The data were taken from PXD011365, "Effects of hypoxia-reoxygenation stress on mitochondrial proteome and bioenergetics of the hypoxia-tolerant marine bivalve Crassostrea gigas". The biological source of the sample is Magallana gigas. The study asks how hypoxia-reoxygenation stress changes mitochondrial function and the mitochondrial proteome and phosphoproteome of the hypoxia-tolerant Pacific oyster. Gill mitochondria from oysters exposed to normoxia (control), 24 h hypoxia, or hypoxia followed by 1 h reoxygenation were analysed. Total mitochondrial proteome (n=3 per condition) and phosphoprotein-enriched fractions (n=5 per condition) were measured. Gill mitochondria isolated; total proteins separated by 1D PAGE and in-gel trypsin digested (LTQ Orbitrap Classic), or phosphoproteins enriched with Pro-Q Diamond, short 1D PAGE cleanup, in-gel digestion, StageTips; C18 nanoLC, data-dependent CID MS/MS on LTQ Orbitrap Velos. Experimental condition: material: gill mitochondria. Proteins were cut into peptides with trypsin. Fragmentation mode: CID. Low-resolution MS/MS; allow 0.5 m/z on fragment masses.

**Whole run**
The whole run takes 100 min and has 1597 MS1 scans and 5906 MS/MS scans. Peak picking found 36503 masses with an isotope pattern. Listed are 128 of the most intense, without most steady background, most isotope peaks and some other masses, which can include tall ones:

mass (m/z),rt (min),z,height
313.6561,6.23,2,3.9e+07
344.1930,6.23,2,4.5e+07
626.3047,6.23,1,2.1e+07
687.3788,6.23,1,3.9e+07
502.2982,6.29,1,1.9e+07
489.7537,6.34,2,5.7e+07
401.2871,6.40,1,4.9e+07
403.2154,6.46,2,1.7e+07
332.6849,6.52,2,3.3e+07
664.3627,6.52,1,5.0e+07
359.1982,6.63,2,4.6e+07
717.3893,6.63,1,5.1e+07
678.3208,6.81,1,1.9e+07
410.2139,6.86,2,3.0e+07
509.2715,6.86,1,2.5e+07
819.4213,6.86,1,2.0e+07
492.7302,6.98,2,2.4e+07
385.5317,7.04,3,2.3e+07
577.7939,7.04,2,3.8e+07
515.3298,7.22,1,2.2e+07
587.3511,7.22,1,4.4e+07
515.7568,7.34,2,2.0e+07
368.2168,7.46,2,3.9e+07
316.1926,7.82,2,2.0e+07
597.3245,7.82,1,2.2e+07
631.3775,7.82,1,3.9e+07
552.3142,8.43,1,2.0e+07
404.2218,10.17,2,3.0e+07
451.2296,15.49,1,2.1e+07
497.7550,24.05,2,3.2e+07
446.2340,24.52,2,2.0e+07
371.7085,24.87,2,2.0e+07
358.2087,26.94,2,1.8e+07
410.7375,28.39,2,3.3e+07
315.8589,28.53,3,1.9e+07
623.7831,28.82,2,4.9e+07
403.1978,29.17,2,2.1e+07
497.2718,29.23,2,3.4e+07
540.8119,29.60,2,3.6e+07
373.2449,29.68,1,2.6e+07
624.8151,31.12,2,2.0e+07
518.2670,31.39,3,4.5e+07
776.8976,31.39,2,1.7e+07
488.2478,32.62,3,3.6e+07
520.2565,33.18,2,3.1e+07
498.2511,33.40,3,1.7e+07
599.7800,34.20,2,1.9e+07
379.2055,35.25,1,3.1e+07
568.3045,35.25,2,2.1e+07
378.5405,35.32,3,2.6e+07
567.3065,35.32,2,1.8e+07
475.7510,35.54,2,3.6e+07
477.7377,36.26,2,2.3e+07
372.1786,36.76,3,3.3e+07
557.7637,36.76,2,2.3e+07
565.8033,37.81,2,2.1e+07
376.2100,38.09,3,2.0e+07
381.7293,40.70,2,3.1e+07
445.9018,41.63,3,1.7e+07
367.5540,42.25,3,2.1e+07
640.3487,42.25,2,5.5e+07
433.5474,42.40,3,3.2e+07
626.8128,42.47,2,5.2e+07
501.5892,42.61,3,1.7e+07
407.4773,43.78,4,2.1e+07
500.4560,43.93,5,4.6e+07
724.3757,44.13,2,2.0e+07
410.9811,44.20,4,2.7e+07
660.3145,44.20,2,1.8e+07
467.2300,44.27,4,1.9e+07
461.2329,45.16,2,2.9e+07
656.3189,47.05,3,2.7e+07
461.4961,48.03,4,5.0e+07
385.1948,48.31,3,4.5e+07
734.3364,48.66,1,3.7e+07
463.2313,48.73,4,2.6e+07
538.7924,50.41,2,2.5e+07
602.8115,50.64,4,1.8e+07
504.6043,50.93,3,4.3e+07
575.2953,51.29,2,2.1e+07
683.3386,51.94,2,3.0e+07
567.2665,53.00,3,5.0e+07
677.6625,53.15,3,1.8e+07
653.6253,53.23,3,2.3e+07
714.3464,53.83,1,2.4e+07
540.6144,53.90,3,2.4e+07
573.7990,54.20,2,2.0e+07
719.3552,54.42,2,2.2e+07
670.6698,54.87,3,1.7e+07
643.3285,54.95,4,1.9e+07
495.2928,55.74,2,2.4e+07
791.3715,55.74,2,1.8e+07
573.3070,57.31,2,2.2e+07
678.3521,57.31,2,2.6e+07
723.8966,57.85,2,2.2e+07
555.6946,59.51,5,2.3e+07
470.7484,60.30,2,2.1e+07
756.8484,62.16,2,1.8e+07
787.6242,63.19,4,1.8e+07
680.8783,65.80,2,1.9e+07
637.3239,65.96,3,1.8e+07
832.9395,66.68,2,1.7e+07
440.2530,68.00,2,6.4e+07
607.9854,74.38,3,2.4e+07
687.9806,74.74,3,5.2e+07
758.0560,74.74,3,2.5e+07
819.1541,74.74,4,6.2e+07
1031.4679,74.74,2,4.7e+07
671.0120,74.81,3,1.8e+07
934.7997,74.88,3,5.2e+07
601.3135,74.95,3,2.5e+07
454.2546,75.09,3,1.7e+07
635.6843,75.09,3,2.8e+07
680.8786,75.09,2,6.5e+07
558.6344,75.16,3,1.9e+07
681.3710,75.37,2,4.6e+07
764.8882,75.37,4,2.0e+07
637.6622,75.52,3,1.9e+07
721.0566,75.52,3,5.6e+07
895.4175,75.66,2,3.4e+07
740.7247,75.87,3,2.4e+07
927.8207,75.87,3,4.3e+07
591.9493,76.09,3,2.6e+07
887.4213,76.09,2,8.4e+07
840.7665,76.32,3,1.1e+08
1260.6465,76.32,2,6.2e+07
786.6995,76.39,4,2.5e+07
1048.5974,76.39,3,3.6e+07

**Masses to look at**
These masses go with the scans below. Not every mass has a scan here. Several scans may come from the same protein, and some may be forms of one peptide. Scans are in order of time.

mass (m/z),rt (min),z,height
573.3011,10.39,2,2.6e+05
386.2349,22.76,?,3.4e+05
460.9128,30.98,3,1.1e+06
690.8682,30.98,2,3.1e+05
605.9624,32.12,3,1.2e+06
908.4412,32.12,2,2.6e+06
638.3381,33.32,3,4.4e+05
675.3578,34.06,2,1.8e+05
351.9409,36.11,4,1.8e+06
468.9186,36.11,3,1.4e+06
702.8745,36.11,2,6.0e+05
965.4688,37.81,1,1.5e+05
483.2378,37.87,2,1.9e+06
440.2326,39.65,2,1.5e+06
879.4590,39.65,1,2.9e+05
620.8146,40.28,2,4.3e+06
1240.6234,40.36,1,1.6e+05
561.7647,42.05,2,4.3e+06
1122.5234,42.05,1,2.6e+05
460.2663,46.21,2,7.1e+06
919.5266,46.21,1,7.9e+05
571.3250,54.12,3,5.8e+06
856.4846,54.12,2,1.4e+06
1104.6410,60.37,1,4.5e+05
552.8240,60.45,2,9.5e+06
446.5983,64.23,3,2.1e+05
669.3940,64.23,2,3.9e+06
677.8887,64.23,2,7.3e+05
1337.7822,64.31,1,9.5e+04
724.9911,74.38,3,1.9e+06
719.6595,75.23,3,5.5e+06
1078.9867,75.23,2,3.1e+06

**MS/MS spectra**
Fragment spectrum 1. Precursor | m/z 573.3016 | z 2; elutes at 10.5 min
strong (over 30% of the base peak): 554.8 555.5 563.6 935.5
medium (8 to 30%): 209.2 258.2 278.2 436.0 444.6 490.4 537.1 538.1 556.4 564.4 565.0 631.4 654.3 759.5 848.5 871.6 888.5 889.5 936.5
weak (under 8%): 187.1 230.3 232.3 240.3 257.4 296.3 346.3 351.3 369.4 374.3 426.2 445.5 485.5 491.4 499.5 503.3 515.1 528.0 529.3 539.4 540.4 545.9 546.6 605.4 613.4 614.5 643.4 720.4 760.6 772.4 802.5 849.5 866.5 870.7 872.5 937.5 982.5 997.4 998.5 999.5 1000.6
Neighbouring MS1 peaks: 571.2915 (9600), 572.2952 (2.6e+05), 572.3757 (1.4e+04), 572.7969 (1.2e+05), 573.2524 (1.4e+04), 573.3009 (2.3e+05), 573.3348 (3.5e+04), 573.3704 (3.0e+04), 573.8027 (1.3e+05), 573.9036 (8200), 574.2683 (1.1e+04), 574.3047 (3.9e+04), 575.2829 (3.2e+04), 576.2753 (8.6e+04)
Best candidate: AWEKQEVQK
Assignment confidence: very high
Protein: Large ribosomal subunit protein eL14 (CGI_10012808, K1Q273, Magallana gigas)
Ions assigned: 230.3: a2, 240.3: b2-H2O, 258.2: b2, 374.3: y3, 436.0: y7-H2O²⁺, 503.3: y4, 538.1: y8²⁺, 613.4: y5-H2O, 614.5: y5-NH3, 631.4: y5, 643.4: b5, 759.5: y6, 760.6: y6 13C, 772.4: b6, 871.6: b7 or y7-NH3, 888.5: y7, 889.5: y7 13C, 982.5: b8-NH3, 999.5: b8, 1000.6: b8 13C

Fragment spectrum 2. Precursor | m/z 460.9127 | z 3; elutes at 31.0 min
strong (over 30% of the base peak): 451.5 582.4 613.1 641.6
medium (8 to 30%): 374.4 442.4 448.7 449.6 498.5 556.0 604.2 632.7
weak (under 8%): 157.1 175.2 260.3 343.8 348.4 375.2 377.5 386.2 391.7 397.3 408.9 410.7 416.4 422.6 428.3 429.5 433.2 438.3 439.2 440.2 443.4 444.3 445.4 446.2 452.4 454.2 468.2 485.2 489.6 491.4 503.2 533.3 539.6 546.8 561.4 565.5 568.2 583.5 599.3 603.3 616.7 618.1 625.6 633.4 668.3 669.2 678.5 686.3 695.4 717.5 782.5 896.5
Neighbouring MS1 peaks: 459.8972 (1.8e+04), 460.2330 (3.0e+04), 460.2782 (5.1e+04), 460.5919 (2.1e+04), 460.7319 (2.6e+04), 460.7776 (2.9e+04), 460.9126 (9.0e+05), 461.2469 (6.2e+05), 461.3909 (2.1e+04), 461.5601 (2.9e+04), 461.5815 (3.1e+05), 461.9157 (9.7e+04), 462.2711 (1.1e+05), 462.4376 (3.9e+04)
Best candidate: VGNDVNSINAHLK
Assignment confidence: very high
Protein: Histone H3 (CGI_10008055, K1Q9K6, Magallana gigas)
Ions assigned: 157.1: b2, 260.3: y2, 348.4: y6²⁺, 386.2: b4, 397.3: y3, 448.7: y8²⁺, 485.2: b5, 498.5: y9²⁺, 556.0: y10²⁺, 582.4: y5, 583.5: y5 13C, 599.3: b6, 604.2: y11-H2O²⁺ or y11-NH3²⁺, 613.1: y11²⁺, 632.7: y12-H2O²⁺ or y12-NH3²⁺, 641.6: y12²⁺, 686.3: b7, 695.4: y6, 782.5: y7

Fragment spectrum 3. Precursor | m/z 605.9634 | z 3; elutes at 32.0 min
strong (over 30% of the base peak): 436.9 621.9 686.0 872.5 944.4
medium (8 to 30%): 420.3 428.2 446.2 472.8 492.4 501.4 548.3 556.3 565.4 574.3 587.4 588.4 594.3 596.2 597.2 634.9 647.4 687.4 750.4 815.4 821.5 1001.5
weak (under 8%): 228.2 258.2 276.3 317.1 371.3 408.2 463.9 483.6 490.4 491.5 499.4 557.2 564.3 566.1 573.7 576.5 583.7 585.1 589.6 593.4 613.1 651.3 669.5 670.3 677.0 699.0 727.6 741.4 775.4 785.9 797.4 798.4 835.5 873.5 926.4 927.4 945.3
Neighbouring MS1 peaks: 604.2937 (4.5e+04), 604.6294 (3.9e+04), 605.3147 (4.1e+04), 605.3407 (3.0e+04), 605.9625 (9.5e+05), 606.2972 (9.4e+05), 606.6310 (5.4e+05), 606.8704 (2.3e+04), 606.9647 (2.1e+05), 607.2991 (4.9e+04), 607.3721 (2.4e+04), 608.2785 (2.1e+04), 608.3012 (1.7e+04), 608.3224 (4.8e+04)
Best candidate: SSAAEQLQEPQVQGSEK
Assignment confidence: very high
Protein: 39S ribosomal protein L12, mitochondrial (A0A8W8KFN4, Magallana gigas)
Ions assigned: 258.2: y2-H2O, 276.3: y2, 317.1: b4, 408.2: b8²⁺, 420.3: y4, 428.2: b5-H2O, 436.9: y8²⁺, 446.2: b5, 472.8: b9²⁺, 492.4: y9-H2O²⁺, 501.4: y9²⁺, 548.3: y5, 556.3: b6-H2O or y10-H2O²⁺, 565.4: y10²⁺, 574.3: b6, 621.9: y11²⁺, 634.9: b12²⁺, 647.4: y6, 670.3: b7-NH3, 686.0: y12²⁺, 687.4: b7, 699.0: b13²⁺, 750.4: y13²⁺, 775.4: y7, 785.9: y14²⁺, 815.4: b8, 821.5: y15²⁺, 835.5: b16²⁺, 872.5: y8, 873.5: y8 13C, 926.4: b9-H2O, 927.4: b9-H2O 13C, 944.4: b9, 945.3: b9 13C, 1001.5: y9

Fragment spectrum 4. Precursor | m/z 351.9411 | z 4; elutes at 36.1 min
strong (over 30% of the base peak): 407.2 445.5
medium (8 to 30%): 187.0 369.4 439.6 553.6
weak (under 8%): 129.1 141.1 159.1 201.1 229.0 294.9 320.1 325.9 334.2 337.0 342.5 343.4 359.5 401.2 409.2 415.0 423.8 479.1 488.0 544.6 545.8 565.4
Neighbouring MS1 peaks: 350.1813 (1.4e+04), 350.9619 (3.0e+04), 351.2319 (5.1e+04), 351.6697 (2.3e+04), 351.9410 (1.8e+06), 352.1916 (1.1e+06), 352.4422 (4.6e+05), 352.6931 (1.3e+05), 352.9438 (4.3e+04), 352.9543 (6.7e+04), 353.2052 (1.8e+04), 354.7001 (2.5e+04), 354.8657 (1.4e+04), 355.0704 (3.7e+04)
Best candidate: ADIMKEEAEKLK
Assignment confidence: very high
Protein: 39S ribosomal protein L12, mitochondrial (A0A8W8KFN4, Magallana gigas)
Ions assigned: 159.1: a2, 187.0: b2, 294.9: y5²⁺, 325.9: y8³⁺, 369.4: y9³⁺, 407.2: y10³⁺, 439.6: y11-H2O³⁺ or y11-NH3³⁺, 445.5: y11³⁺, 488.0: y8²⁺, 553.6: y9²⁺

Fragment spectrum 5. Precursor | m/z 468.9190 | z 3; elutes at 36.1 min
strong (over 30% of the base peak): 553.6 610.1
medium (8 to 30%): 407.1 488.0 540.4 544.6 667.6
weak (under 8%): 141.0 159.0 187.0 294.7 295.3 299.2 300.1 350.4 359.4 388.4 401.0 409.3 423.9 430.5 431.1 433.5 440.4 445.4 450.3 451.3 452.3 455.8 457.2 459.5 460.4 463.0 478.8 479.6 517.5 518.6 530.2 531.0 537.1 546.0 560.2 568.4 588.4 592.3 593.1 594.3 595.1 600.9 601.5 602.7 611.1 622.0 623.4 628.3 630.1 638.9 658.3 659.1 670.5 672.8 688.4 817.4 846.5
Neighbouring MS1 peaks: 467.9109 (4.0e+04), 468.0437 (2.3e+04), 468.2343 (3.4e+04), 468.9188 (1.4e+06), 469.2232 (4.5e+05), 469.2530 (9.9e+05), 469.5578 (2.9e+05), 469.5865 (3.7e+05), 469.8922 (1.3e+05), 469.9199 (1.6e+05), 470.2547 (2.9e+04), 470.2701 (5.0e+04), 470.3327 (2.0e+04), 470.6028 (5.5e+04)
Same neutral mass as scan 4, in a different charge state and at about the same time. Shared peaks include scan 4's b2, y8²⁺, y9²⁺ and y10³⁺.
Best candidate: ADIMKEEAEKLK
Assignment confidence: very high
Protein: 39S ribosomal protein L12, mitochondrial (A0A8W8KFN4, Magallana gigas)
Ions assigned: 187.0: b2, 359.4: y6²⁺, 388.4: y3, 407.1: y10³⁺, 488.0: y8²⁺, 517.5: y4, 518.6: y4 13C, 544.6: y9-H2O²⁺ or y9-NH3²⁺, 553.6: y9²⁺, 588.4: y5, 610.1: y10²⁺, 630.1: b11²⁺, 667.6: y11²⁺, 688.4: b6, 817.4: b7, 846.5: y7

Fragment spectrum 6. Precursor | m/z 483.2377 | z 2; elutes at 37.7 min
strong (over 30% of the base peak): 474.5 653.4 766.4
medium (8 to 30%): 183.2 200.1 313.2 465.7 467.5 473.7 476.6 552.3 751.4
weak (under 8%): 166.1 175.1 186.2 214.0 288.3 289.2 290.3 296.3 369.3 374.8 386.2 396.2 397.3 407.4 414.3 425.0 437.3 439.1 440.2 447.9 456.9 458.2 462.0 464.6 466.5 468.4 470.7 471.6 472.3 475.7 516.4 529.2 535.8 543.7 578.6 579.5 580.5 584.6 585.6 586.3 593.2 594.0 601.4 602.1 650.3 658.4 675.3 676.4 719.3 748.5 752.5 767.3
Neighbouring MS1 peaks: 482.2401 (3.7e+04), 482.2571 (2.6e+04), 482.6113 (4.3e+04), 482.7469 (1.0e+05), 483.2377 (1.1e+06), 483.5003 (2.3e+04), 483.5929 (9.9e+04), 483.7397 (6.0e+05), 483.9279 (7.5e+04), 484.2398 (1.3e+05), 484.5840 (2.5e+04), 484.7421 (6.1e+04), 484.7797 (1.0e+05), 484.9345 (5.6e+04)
Best candidate: AQLTDFDR
Assignment confidence: very high
Protein: Large ribosomal subunit protein eL14 (CGI_10012808, K1Q273, Magallana gigas)
Ions assigned: 183.2: b2-NH3, 200.1: b2, 313.2: b3, 414.3: b4, 437.3: y3, 447.9: y7²⁺, 474.5: precursor-H2O²⁺, 552.3: y4, 653.4: y5, 676.4: b6, 748.5: y6-H2O, 766.4: y6, 767.3: y6 13C

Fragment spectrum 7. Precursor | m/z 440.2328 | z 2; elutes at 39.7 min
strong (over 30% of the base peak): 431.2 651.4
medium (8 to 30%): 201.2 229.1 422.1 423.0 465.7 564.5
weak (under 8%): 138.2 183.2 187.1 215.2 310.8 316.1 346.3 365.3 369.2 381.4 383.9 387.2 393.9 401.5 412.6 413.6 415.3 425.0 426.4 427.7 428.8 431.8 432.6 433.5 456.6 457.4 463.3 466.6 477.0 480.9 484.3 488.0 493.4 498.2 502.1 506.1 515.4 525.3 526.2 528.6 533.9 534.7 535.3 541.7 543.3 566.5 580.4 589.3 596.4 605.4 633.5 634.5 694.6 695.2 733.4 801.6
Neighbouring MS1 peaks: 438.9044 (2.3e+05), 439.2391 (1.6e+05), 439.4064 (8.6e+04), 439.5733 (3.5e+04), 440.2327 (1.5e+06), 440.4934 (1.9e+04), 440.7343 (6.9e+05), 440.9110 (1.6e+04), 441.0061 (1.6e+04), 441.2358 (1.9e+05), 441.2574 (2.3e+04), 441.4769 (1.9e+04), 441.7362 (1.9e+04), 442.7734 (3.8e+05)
Best candidate: DLSAFAQK
Assignment confidence: very high
Protein: SCP domain-containing protein (A0A8W8LCS1, Magallana gigas)
Ions assigned: 201.2: a2, 229.1: b2, 316.1: b3, 346.3: y3, 369.2: b4-H2O, 431.2: precursor-H2O²⁺, 493.4: y4, 564.5: y5, 605.4: b6, 651.4: y6, 733.4: b7

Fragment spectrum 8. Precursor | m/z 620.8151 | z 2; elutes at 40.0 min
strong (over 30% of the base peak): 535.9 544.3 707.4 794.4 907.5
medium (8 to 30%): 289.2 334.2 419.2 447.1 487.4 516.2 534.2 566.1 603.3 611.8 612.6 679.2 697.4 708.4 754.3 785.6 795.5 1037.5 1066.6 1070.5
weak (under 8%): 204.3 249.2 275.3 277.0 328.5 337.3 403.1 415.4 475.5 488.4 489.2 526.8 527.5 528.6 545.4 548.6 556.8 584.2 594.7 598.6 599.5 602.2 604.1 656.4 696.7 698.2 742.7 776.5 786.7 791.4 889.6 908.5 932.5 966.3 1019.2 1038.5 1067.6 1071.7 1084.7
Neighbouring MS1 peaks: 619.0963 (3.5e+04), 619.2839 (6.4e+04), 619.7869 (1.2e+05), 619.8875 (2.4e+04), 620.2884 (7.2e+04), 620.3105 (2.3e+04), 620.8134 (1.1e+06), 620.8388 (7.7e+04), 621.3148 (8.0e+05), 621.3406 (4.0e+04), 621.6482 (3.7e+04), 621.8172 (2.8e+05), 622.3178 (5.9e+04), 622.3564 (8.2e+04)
Best candidate: VAYISYGPDAGK
Assignment confidence: very high
Protein: Large ribosomal subunit protein eL14 (CGI_10012808, K1Q273, Magallana gigas)
Ions assigned: 204.3: y2, 275.3: y3, 334.2: b3, 419.2: a4, 447.1: b4, 487.4: y5, 488.4: y5 13C, 516.2: b5-H2O, 534.2: b5, 535.9: y10²⁺, 544.3: y6, 545.4: y6 13C, 611.8: precursor-H2O²⁺, 679.2: b6-H2O, 697.4: b6, 698.2: b6 13C, 707.4: y7, 708.4: y7 13C, 754.3: b7, 776.5: y8-H2O, 794.4: y8, 795.5: y8 13C, 889.6: y9-H2O, 907.5: y9, 908.5: y9 13C, 1037.5: b10, 1038.5: b10 13C, 1066.6: a11, 1070.5: y10

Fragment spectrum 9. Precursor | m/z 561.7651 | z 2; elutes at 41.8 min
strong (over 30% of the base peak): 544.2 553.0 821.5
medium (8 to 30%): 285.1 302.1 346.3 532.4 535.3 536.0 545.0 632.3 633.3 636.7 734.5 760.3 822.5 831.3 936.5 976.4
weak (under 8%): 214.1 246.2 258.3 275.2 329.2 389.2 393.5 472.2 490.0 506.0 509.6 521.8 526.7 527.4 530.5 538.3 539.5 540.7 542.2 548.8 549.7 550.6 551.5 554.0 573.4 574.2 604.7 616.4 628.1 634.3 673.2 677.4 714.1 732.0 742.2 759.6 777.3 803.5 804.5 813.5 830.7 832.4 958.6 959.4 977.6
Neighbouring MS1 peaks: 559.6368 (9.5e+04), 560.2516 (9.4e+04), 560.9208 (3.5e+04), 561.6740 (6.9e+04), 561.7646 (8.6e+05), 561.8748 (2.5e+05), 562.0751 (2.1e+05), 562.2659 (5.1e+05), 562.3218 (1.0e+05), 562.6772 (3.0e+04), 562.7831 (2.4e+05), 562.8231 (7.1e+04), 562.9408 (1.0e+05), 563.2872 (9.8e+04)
Best candidate: WDSTTWAQK
Assignment confidence: very high
Protein: Large ribosomal subunit protein eL14 (CGI_10012808, K1Q273, Magallana gigas)
Ions assigned: 275.2: y2, 285.1: b2-NH3, 302.1: b2, 329.2: y3-NH3, 346.3: y3, 389.2: b3, 472.2: b4-H2O, 532.4: y4, 553.0: precursor-H2O²⁺, 616.4: y5-NH3, 734.5: y6, 777.3: b6, 803.5: y7-H2O, 804.5: y7-H2O 13C, 821.5: y7, 822.5: y7 13C, 936.5: y8, 959.4: b8-NH3, 976.4: b8, 977.6: b8 13C

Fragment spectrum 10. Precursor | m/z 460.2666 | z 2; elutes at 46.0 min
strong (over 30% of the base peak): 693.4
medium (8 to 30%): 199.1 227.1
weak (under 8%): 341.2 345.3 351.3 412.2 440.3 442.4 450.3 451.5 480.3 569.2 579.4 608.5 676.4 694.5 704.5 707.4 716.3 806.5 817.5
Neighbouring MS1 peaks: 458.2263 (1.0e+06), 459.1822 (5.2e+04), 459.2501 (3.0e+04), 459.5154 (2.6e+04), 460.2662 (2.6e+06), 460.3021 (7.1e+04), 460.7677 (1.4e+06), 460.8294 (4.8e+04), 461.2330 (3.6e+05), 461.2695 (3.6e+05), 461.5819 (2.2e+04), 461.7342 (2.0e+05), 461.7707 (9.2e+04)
Best candidate: LINVEFGK
Assignment confidence: very high
Protein: Large ribosomal subunit protein eL14 (CGI_10012808, K1Q273, Magallana gigas)
Ions assigned: 199.1: a2, 227.1: b2, 341.2: b3, 351.3: y3, 440.3: b4, 451.5: precursor-H2O²⁺, 480.3: y4, 579.4: y5, 693.4: y6, 694.5: y6 13C, 806.5: y7

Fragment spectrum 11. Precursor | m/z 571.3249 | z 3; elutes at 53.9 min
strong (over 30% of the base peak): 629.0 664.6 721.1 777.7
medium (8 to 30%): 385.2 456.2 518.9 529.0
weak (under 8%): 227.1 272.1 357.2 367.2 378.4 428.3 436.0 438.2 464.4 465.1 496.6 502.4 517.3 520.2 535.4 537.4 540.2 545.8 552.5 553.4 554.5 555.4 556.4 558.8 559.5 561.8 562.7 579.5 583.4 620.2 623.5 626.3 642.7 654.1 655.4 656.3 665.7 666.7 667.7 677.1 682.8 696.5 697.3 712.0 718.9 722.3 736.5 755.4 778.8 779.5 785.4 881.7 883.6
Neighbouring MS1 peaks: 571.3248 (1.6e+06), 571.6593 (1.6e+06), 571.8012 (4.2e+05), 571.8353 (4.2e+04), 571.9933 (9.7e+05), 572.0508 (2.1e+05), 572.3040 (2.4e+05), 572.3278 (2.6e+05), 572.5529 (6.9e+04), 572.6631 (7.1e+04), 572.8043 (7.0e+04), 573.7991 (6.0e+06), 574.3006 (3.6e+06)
Best candidate: SALLAVTEGDERPLLK
Assignment confidence: very high
Protein: Prohormone-4 (A0A8W8HZW8, Magallana gigas)
Ions assigned: 272.1: b3, 357.2: a4, 385.2: b4, 438.2: b5-H2O, 456.2: b5, 464.4: y8²⁺, 518.9: y14³⁺, 529.0: y9²⁺, 555.4: b6, 556.4: b6 13C, 629.0: y11²⁺, 656.3: b7, 664.6: y12²⁺, 721.1: y13²⁺, 755.4: y6, 777.7: y14²⁺

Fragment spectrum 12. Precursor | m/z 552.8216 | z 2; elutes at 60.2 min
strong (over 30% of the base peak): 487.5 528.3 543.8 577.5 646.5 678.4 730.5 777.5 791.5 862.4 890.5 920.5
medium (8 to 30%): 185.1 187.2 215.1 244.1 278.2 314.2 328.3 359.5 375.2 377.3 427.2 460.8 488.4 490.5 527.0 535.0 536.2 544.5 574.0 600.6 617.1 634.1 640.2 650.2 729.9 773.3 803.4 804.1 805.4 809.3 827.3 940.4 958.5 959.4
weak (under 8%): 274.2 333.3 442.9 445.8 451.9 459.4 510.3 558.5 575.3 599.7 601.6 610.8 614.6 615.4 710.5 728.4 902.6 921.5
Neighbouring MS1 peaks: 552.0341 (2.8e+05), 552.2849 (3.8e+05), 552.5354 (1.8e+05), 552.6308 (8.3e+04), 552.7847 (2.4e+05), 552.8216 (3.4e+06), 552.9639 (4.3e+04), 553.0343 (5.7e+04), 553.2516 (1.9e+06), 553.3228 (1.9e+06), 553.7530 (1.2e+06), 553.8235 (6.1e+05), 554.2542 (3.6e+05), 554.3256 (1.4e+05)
Best candidate: ALELTSIVMK
Assignment confidence: very high
Protein: Large ribosomal subunit protein eL14 (CGI_10012808, K1Q273, Magallana gigas)
Ions assigned: 185.1: b2, 278.2: y2, 314.2: b3, 377.3: y3, 427.2: b4, 451.9: y8-H2O²⁺, 460.8: y8²⁺, 510.3: b5-H2O, 528.3: b5, 543.8: precursor-H2O²⁺, 577.5: y5, 615.4: b6, 678.4: y6, 710.5: b7-H2O, 728.4: b7, 791.5: y7, 902.6: y8-H2O, 920.5: y8, 921.5: y8 13C, 958.5: b9, 959.4: b9 13C

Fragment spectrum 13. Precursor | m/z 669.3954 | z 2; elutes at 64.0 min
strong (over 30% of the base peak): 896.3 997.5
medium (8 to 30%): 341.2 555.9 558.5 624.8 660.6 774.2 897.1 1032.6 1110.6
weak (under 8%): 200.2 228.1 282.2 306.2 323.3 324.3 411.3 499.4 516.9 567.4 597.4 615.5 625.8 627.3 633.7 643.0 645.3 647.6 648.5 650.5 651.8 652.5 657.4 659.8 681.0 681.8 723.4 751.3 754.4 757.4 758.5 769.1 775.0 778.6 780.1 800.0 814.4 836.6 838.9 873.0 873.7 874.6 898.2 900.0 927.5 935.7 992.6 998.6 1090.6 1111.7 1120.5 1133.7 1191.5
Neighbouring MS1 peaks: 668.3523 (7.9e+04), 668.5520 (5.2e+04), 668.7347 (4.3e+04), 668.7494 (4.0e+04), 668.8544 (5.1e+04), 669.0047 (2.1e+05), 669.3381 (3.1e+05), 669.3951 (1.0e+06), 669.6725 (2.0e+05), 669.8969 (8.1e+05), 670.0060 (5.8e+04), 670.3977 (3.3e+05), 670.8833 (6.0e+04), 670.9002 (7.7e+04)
Best candidate: NIIPDINLVQAK
Assignment confidence: high
Protein: 39S ribosomal protein L12, mitochondrial (A0A8W8KFN4, Magallana gigas)
Ions assigned: 228.1: b2, 341.2: b3, 499.4: y9²⁺, 555.9: y10²⁺, 558.5: y5, 660.6: precursor-H2O²⁺, 997.5: y9, 998.6: y9 13C, 1110.6: y10, 1111.7: y10 13C

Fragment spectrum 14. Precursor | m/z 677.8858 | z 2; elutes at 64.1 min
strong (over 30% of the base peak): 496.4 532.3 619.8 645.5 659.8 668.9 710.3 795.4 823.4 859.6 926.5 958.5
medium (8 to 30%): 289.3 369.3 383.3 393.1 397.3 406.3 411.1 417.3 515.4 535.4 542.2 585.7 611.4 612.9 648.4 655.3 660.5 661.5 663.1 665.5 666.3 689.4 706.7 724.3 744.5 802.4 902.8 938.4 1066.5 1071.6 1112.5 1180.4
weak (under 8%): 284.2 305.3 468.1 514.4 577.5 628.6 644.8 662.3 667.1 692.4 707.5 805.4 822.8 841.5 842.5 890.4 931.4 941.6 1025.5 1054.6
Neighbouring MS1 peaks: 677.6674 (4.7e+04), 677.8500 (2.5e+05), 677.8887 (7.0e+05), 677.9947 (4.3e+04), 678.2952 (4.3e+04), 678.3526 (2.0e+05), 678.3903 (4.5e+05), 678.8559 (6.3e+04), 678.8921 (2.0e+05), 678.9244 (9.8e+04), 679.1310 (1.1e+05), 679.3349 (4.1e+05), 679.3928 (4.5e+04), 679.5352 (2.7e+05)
Best candidate: LAVIVDVIDQNR
Assignment confidence: very high
Protein: Large ribosomal subunit protein eL14 (CGI_10012808, K1Q273, Magallana gigas)
Ions assigned: 284.2: b3, 289.3: y2, 369.3: a4, 397.3: b4, 417.3: y3, 496.4: b5, 514.4: y4-H2O, 532.3: y4, 611.4: b6, 645.5: y5, 668.9: precursor-H2O²⁺, 692.4: b7-H2O, 710.3: b7, 744.5: y6, 805.4: b8-H2O, 823.4: b8, 841.5: y7-H2O, 842.5: y7-NH3, 859.6: y7, 938.4: b9, 941.6: y8-NH3, 958.5: y8, 1054.6: y9-NH3, 1066.5: b10, 1071.6: y9

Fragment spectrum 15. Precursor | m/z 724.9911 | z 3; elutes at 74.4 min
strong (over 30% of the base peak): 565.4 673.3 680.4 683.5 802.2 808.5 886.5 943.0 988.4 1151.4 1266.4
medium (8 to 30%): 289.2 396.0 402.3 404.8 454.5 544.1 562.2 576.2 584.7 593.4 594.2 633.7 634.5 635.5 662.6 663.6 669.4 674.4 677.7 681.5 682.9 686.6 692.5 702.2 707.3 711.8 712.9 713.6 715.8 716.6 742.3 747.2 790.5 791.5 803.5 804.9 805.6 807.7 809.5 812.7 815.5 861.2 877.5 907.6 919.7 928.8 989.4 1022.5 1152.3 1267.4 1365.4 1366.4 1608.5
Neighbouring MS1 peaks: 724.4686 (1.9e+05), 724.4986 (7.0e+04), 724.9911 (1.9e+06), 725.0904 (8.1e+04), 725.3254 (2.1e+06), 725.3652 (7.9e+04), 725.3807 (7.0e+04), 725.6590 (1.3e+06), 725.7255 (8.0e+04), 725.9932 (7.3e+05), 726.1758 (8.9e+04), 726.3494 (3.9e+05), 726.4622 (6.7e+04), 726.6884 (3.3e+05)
Best candidate: LGM(ox)PEEEWYDVQDYLNR
Assignment confidence: very high
Protein: Prohormone-4 (A0A8W8HZW8, Magallana gigas)
Ions assigned: 289.2: y2, 402.3: y3, 404.8: y6²⁺, 454.5: y7²⁺, 544.1: b5, 565.4: y4, 576.2: b9²⁺, 593.4: y9²⁺, 633.7: b10²⁺, 673.3: b6, 674.4: b6 13C, 680.4: y5, 681.5: y5 13C, 683.5: b11²⁺, 686.6: y10²⁺, 747.2: b12²⁺, 790.5: y6-H2O, 791.5: y6-NH3, 802.2: b7, 804.9: b13²⁺, 808.5: y6, 809.5: y6 13C, 815.5: y12²⁺, 877.5: b14-H2O²⁺, 886.5: b14²⁺, 907.6: y7, 928.8: y14²⁺, 943.0: b15²⁺, 988.4: b8, 989.4: b8 13C, 1022.5: y8, 1151.4: b9, 1152.3: b9 13C, 1266.4: b10, 1267.4: b10 13C, 1365.4: b11, 1366.4: b11 13C, 1608.5: b13

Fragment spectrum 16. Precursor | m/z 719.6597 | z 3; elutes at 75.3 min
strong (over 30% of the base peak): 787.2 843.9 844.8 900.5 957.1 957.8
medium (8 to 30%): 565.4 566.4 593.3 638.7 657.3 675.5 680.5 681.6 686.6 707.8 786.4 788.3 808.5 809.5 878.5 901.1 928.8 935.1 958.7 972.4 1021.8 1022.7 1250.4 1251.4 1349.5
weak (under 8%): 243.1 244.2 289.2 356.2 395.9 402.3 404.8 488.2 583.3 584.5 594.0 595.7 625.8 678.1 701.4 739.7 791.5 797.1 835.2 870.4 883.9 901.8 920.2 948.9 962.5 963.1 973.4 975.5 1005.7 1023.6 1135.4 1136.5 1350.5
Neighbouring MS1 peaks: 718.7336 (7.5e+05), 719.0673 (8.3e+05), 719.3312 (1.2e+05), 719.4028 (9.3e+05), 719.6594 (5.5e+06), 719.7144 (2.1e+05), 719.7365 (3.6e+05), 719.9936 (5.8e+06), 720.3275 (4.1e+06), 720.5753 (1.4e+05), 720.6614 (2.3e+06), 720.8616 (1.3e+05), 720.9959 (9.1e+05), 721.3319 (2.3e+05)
Relative to scan 15, this peptide measures about 15.99 Da lighter. The peaks in common include that scan's y3, y4, y5, y6, y6²⁺, y9²⁺, y10²⁺ and y14²⁺. Shifted by that mass, divided by the ion's charge: that scan's b6 to 657.3, b7 to 786.4, b8 to 972.4, b10²⁺ to 625.8, b11²⁺ to 675.5.
Best candidate: LGMPEEEWYDVQDYLNR
Assignment confidence: very high
Protein: Prohormone-4 (A0A8W8HZW8, Magallana gigas)
Ions assigned: 289.2: y2, 402.3: y3, 404.8: y6²⁺, 565.4: y4, 593.3: y9²⁺, 625.8: b10²⁺, 657.3: b6, 675.5: b11²⁺, 680.5: y5, 681.6: y5 13C, 686.6: y10²⁺, 786.4: b7, 791.5: y6-NH3, 797.1: b13²⁺, 808.5: y6, 809.5: y6 13C, 878.5: b14²⁺, 928.8: y14²⁺, 935.1: b15²⁺, 972.4: b8, 973.4: b8 13C

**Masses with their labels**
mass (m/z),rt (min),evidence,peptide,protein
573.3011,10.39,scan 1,AWEKQEVQK,Large ribosomal subunit protein eL14 (K1Q273)
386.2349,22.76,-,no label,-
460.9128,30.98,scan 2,VGNDVNSINAHLK,Histone H3 (K1Q9K6)
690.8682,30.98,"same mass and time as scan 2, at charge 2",VGNDVNSINAHLK,Histone H3 (K1Q9K6)
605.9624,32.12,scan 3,SSAAEQLQEPQVQGSEK,"39S ribosomal protein L12, mitochondrial (A0A8W8KFN4)"
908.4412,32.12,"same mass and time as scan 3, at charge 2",SSAAEQLQEPQVQGSEK,"39S ribosomal protein L12, mitochondrial (A0A8W8KFN4)"
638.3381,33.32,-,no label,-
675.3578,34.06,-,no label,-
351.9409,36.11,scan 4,ADIMKEEAEKLK,"39S ribosomal protein L12, mitochondrial (A0A8W8KFN4)"
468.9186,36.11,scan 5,ADIMKEEAEKLK,"39S ribosomal protein L12, mitochondrial (A0A8W8KFN4)"
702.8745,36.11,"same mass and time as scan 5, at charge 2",ADIMKEEAEKLK,"39S ribosomal protein L12, mitochondrial (A0A8W8KFN4)"
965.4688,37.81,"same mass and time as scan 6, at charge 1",AQLTDFDR,Large ribosomal subunit protein eL14 (K1Q273)
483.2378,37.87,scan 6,AQLTDFDR,Large ribosomal subunit protein eL14 (K1Q273)
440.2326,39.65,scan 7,DLSAFAQK,SCP domain-containing protein (A0A8W8LCS1)
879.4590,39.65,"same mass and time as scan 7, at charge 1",DLSAFAQK,SCP domain-containing protein (A0A8W8LCS1)
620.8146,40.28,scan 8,VAYISYGPDAGK,Large ribosomal subunit protein eL14 (K1Q273)
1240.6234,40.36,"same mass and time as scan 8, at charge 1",VAYISYGPDAGK,Large ribosomal subunit protein eL14 (K1Q273)
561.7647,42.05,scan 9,WDSTTWAQK,Large ribosomal subunit protein eL14 (K1Q273)
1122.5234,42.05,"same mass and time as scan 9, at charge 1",WDSTTWAQK,Large ribosomal subunit protein eL14 (K1Q273)
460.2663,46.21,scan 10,LINVEFGK,Large ribosomal subunit protein eL14 (K1Q273)
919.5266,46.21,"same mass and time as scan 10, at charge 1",LINVEFGK,Large ribosomal subunit protein eL14 (K1Q273)
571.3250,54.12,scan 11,SALLAVTEGDERPLLK,Prohormone-4 (A0A8W8HZW8)
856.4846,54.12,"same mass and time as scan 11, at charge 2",SALLAVTEGDERPLLK,Prohormone-4 (A0A8W8HZW8)
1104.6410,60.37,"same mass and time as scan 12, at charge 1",ALELTSIVMK,Large ribosomal subunit protein eL14 (K1Q273)
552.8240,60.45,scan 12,ALELTSIVMK,Large ribosomal subunit protein eL14 (K1Q273)
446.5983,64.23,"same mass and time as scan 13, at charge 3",NIIPDINLVQAK,"39S ribosomal protein L12, mitochondrial (A0A8W8KFN4)"
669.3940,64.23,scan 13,NIIPDINLVQAK,"39S ribosomal protein L12, mitochondrial (A0A8W8KFN4)"
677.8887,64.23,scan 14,LAVIVDVIDQNR,Large ribosomal subunit protein eL14 (K1Q273)
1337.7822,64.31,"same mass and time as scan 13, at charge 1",NIIPDINLVQAK,"39S ribosomal protein L12, mitochondrial (A0A8W8KFN4)"
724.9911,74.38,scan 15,LGM(ox)PEEEWYDVQDYLNR,Prohormone-4 (A0A8W8HZW8)
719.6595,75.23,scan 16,LGMPEEEWYDVQDYLNR,Prohormone-4 (A0A8W8HZW8)
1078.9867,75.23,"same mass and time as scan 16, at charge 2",LGMPEEEWYDVQDYLNR,Prohormone-4 (A0A8W8HZW8)

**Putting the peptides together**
- Scans 1, 6, 8, 9, 10, 12 and 14: 7 peptides of Large ribosomal subunit protein eL14 (CGI_10012808, K1Q273, Magallana gigas). These scans cover residues 19-42, 61-70, 83-91, 93-101, 109-116 and 129-136 of its 156 residues.
- Scans 3, 4, 5 and 13: 3 peptides of 39S ribosomal protein L12, mitochondrial (A0A8W8KFN4, Magallana gigas). These scans cover residues 50-66, 154-165 and 177-188 of its 201 residues.
- Scans 11, 15 and 16: 2 peptides of Prohormone-4 (A0A8W8HZW8, Magallana gigas). These scans cover residues 233-265 of its 274 residues.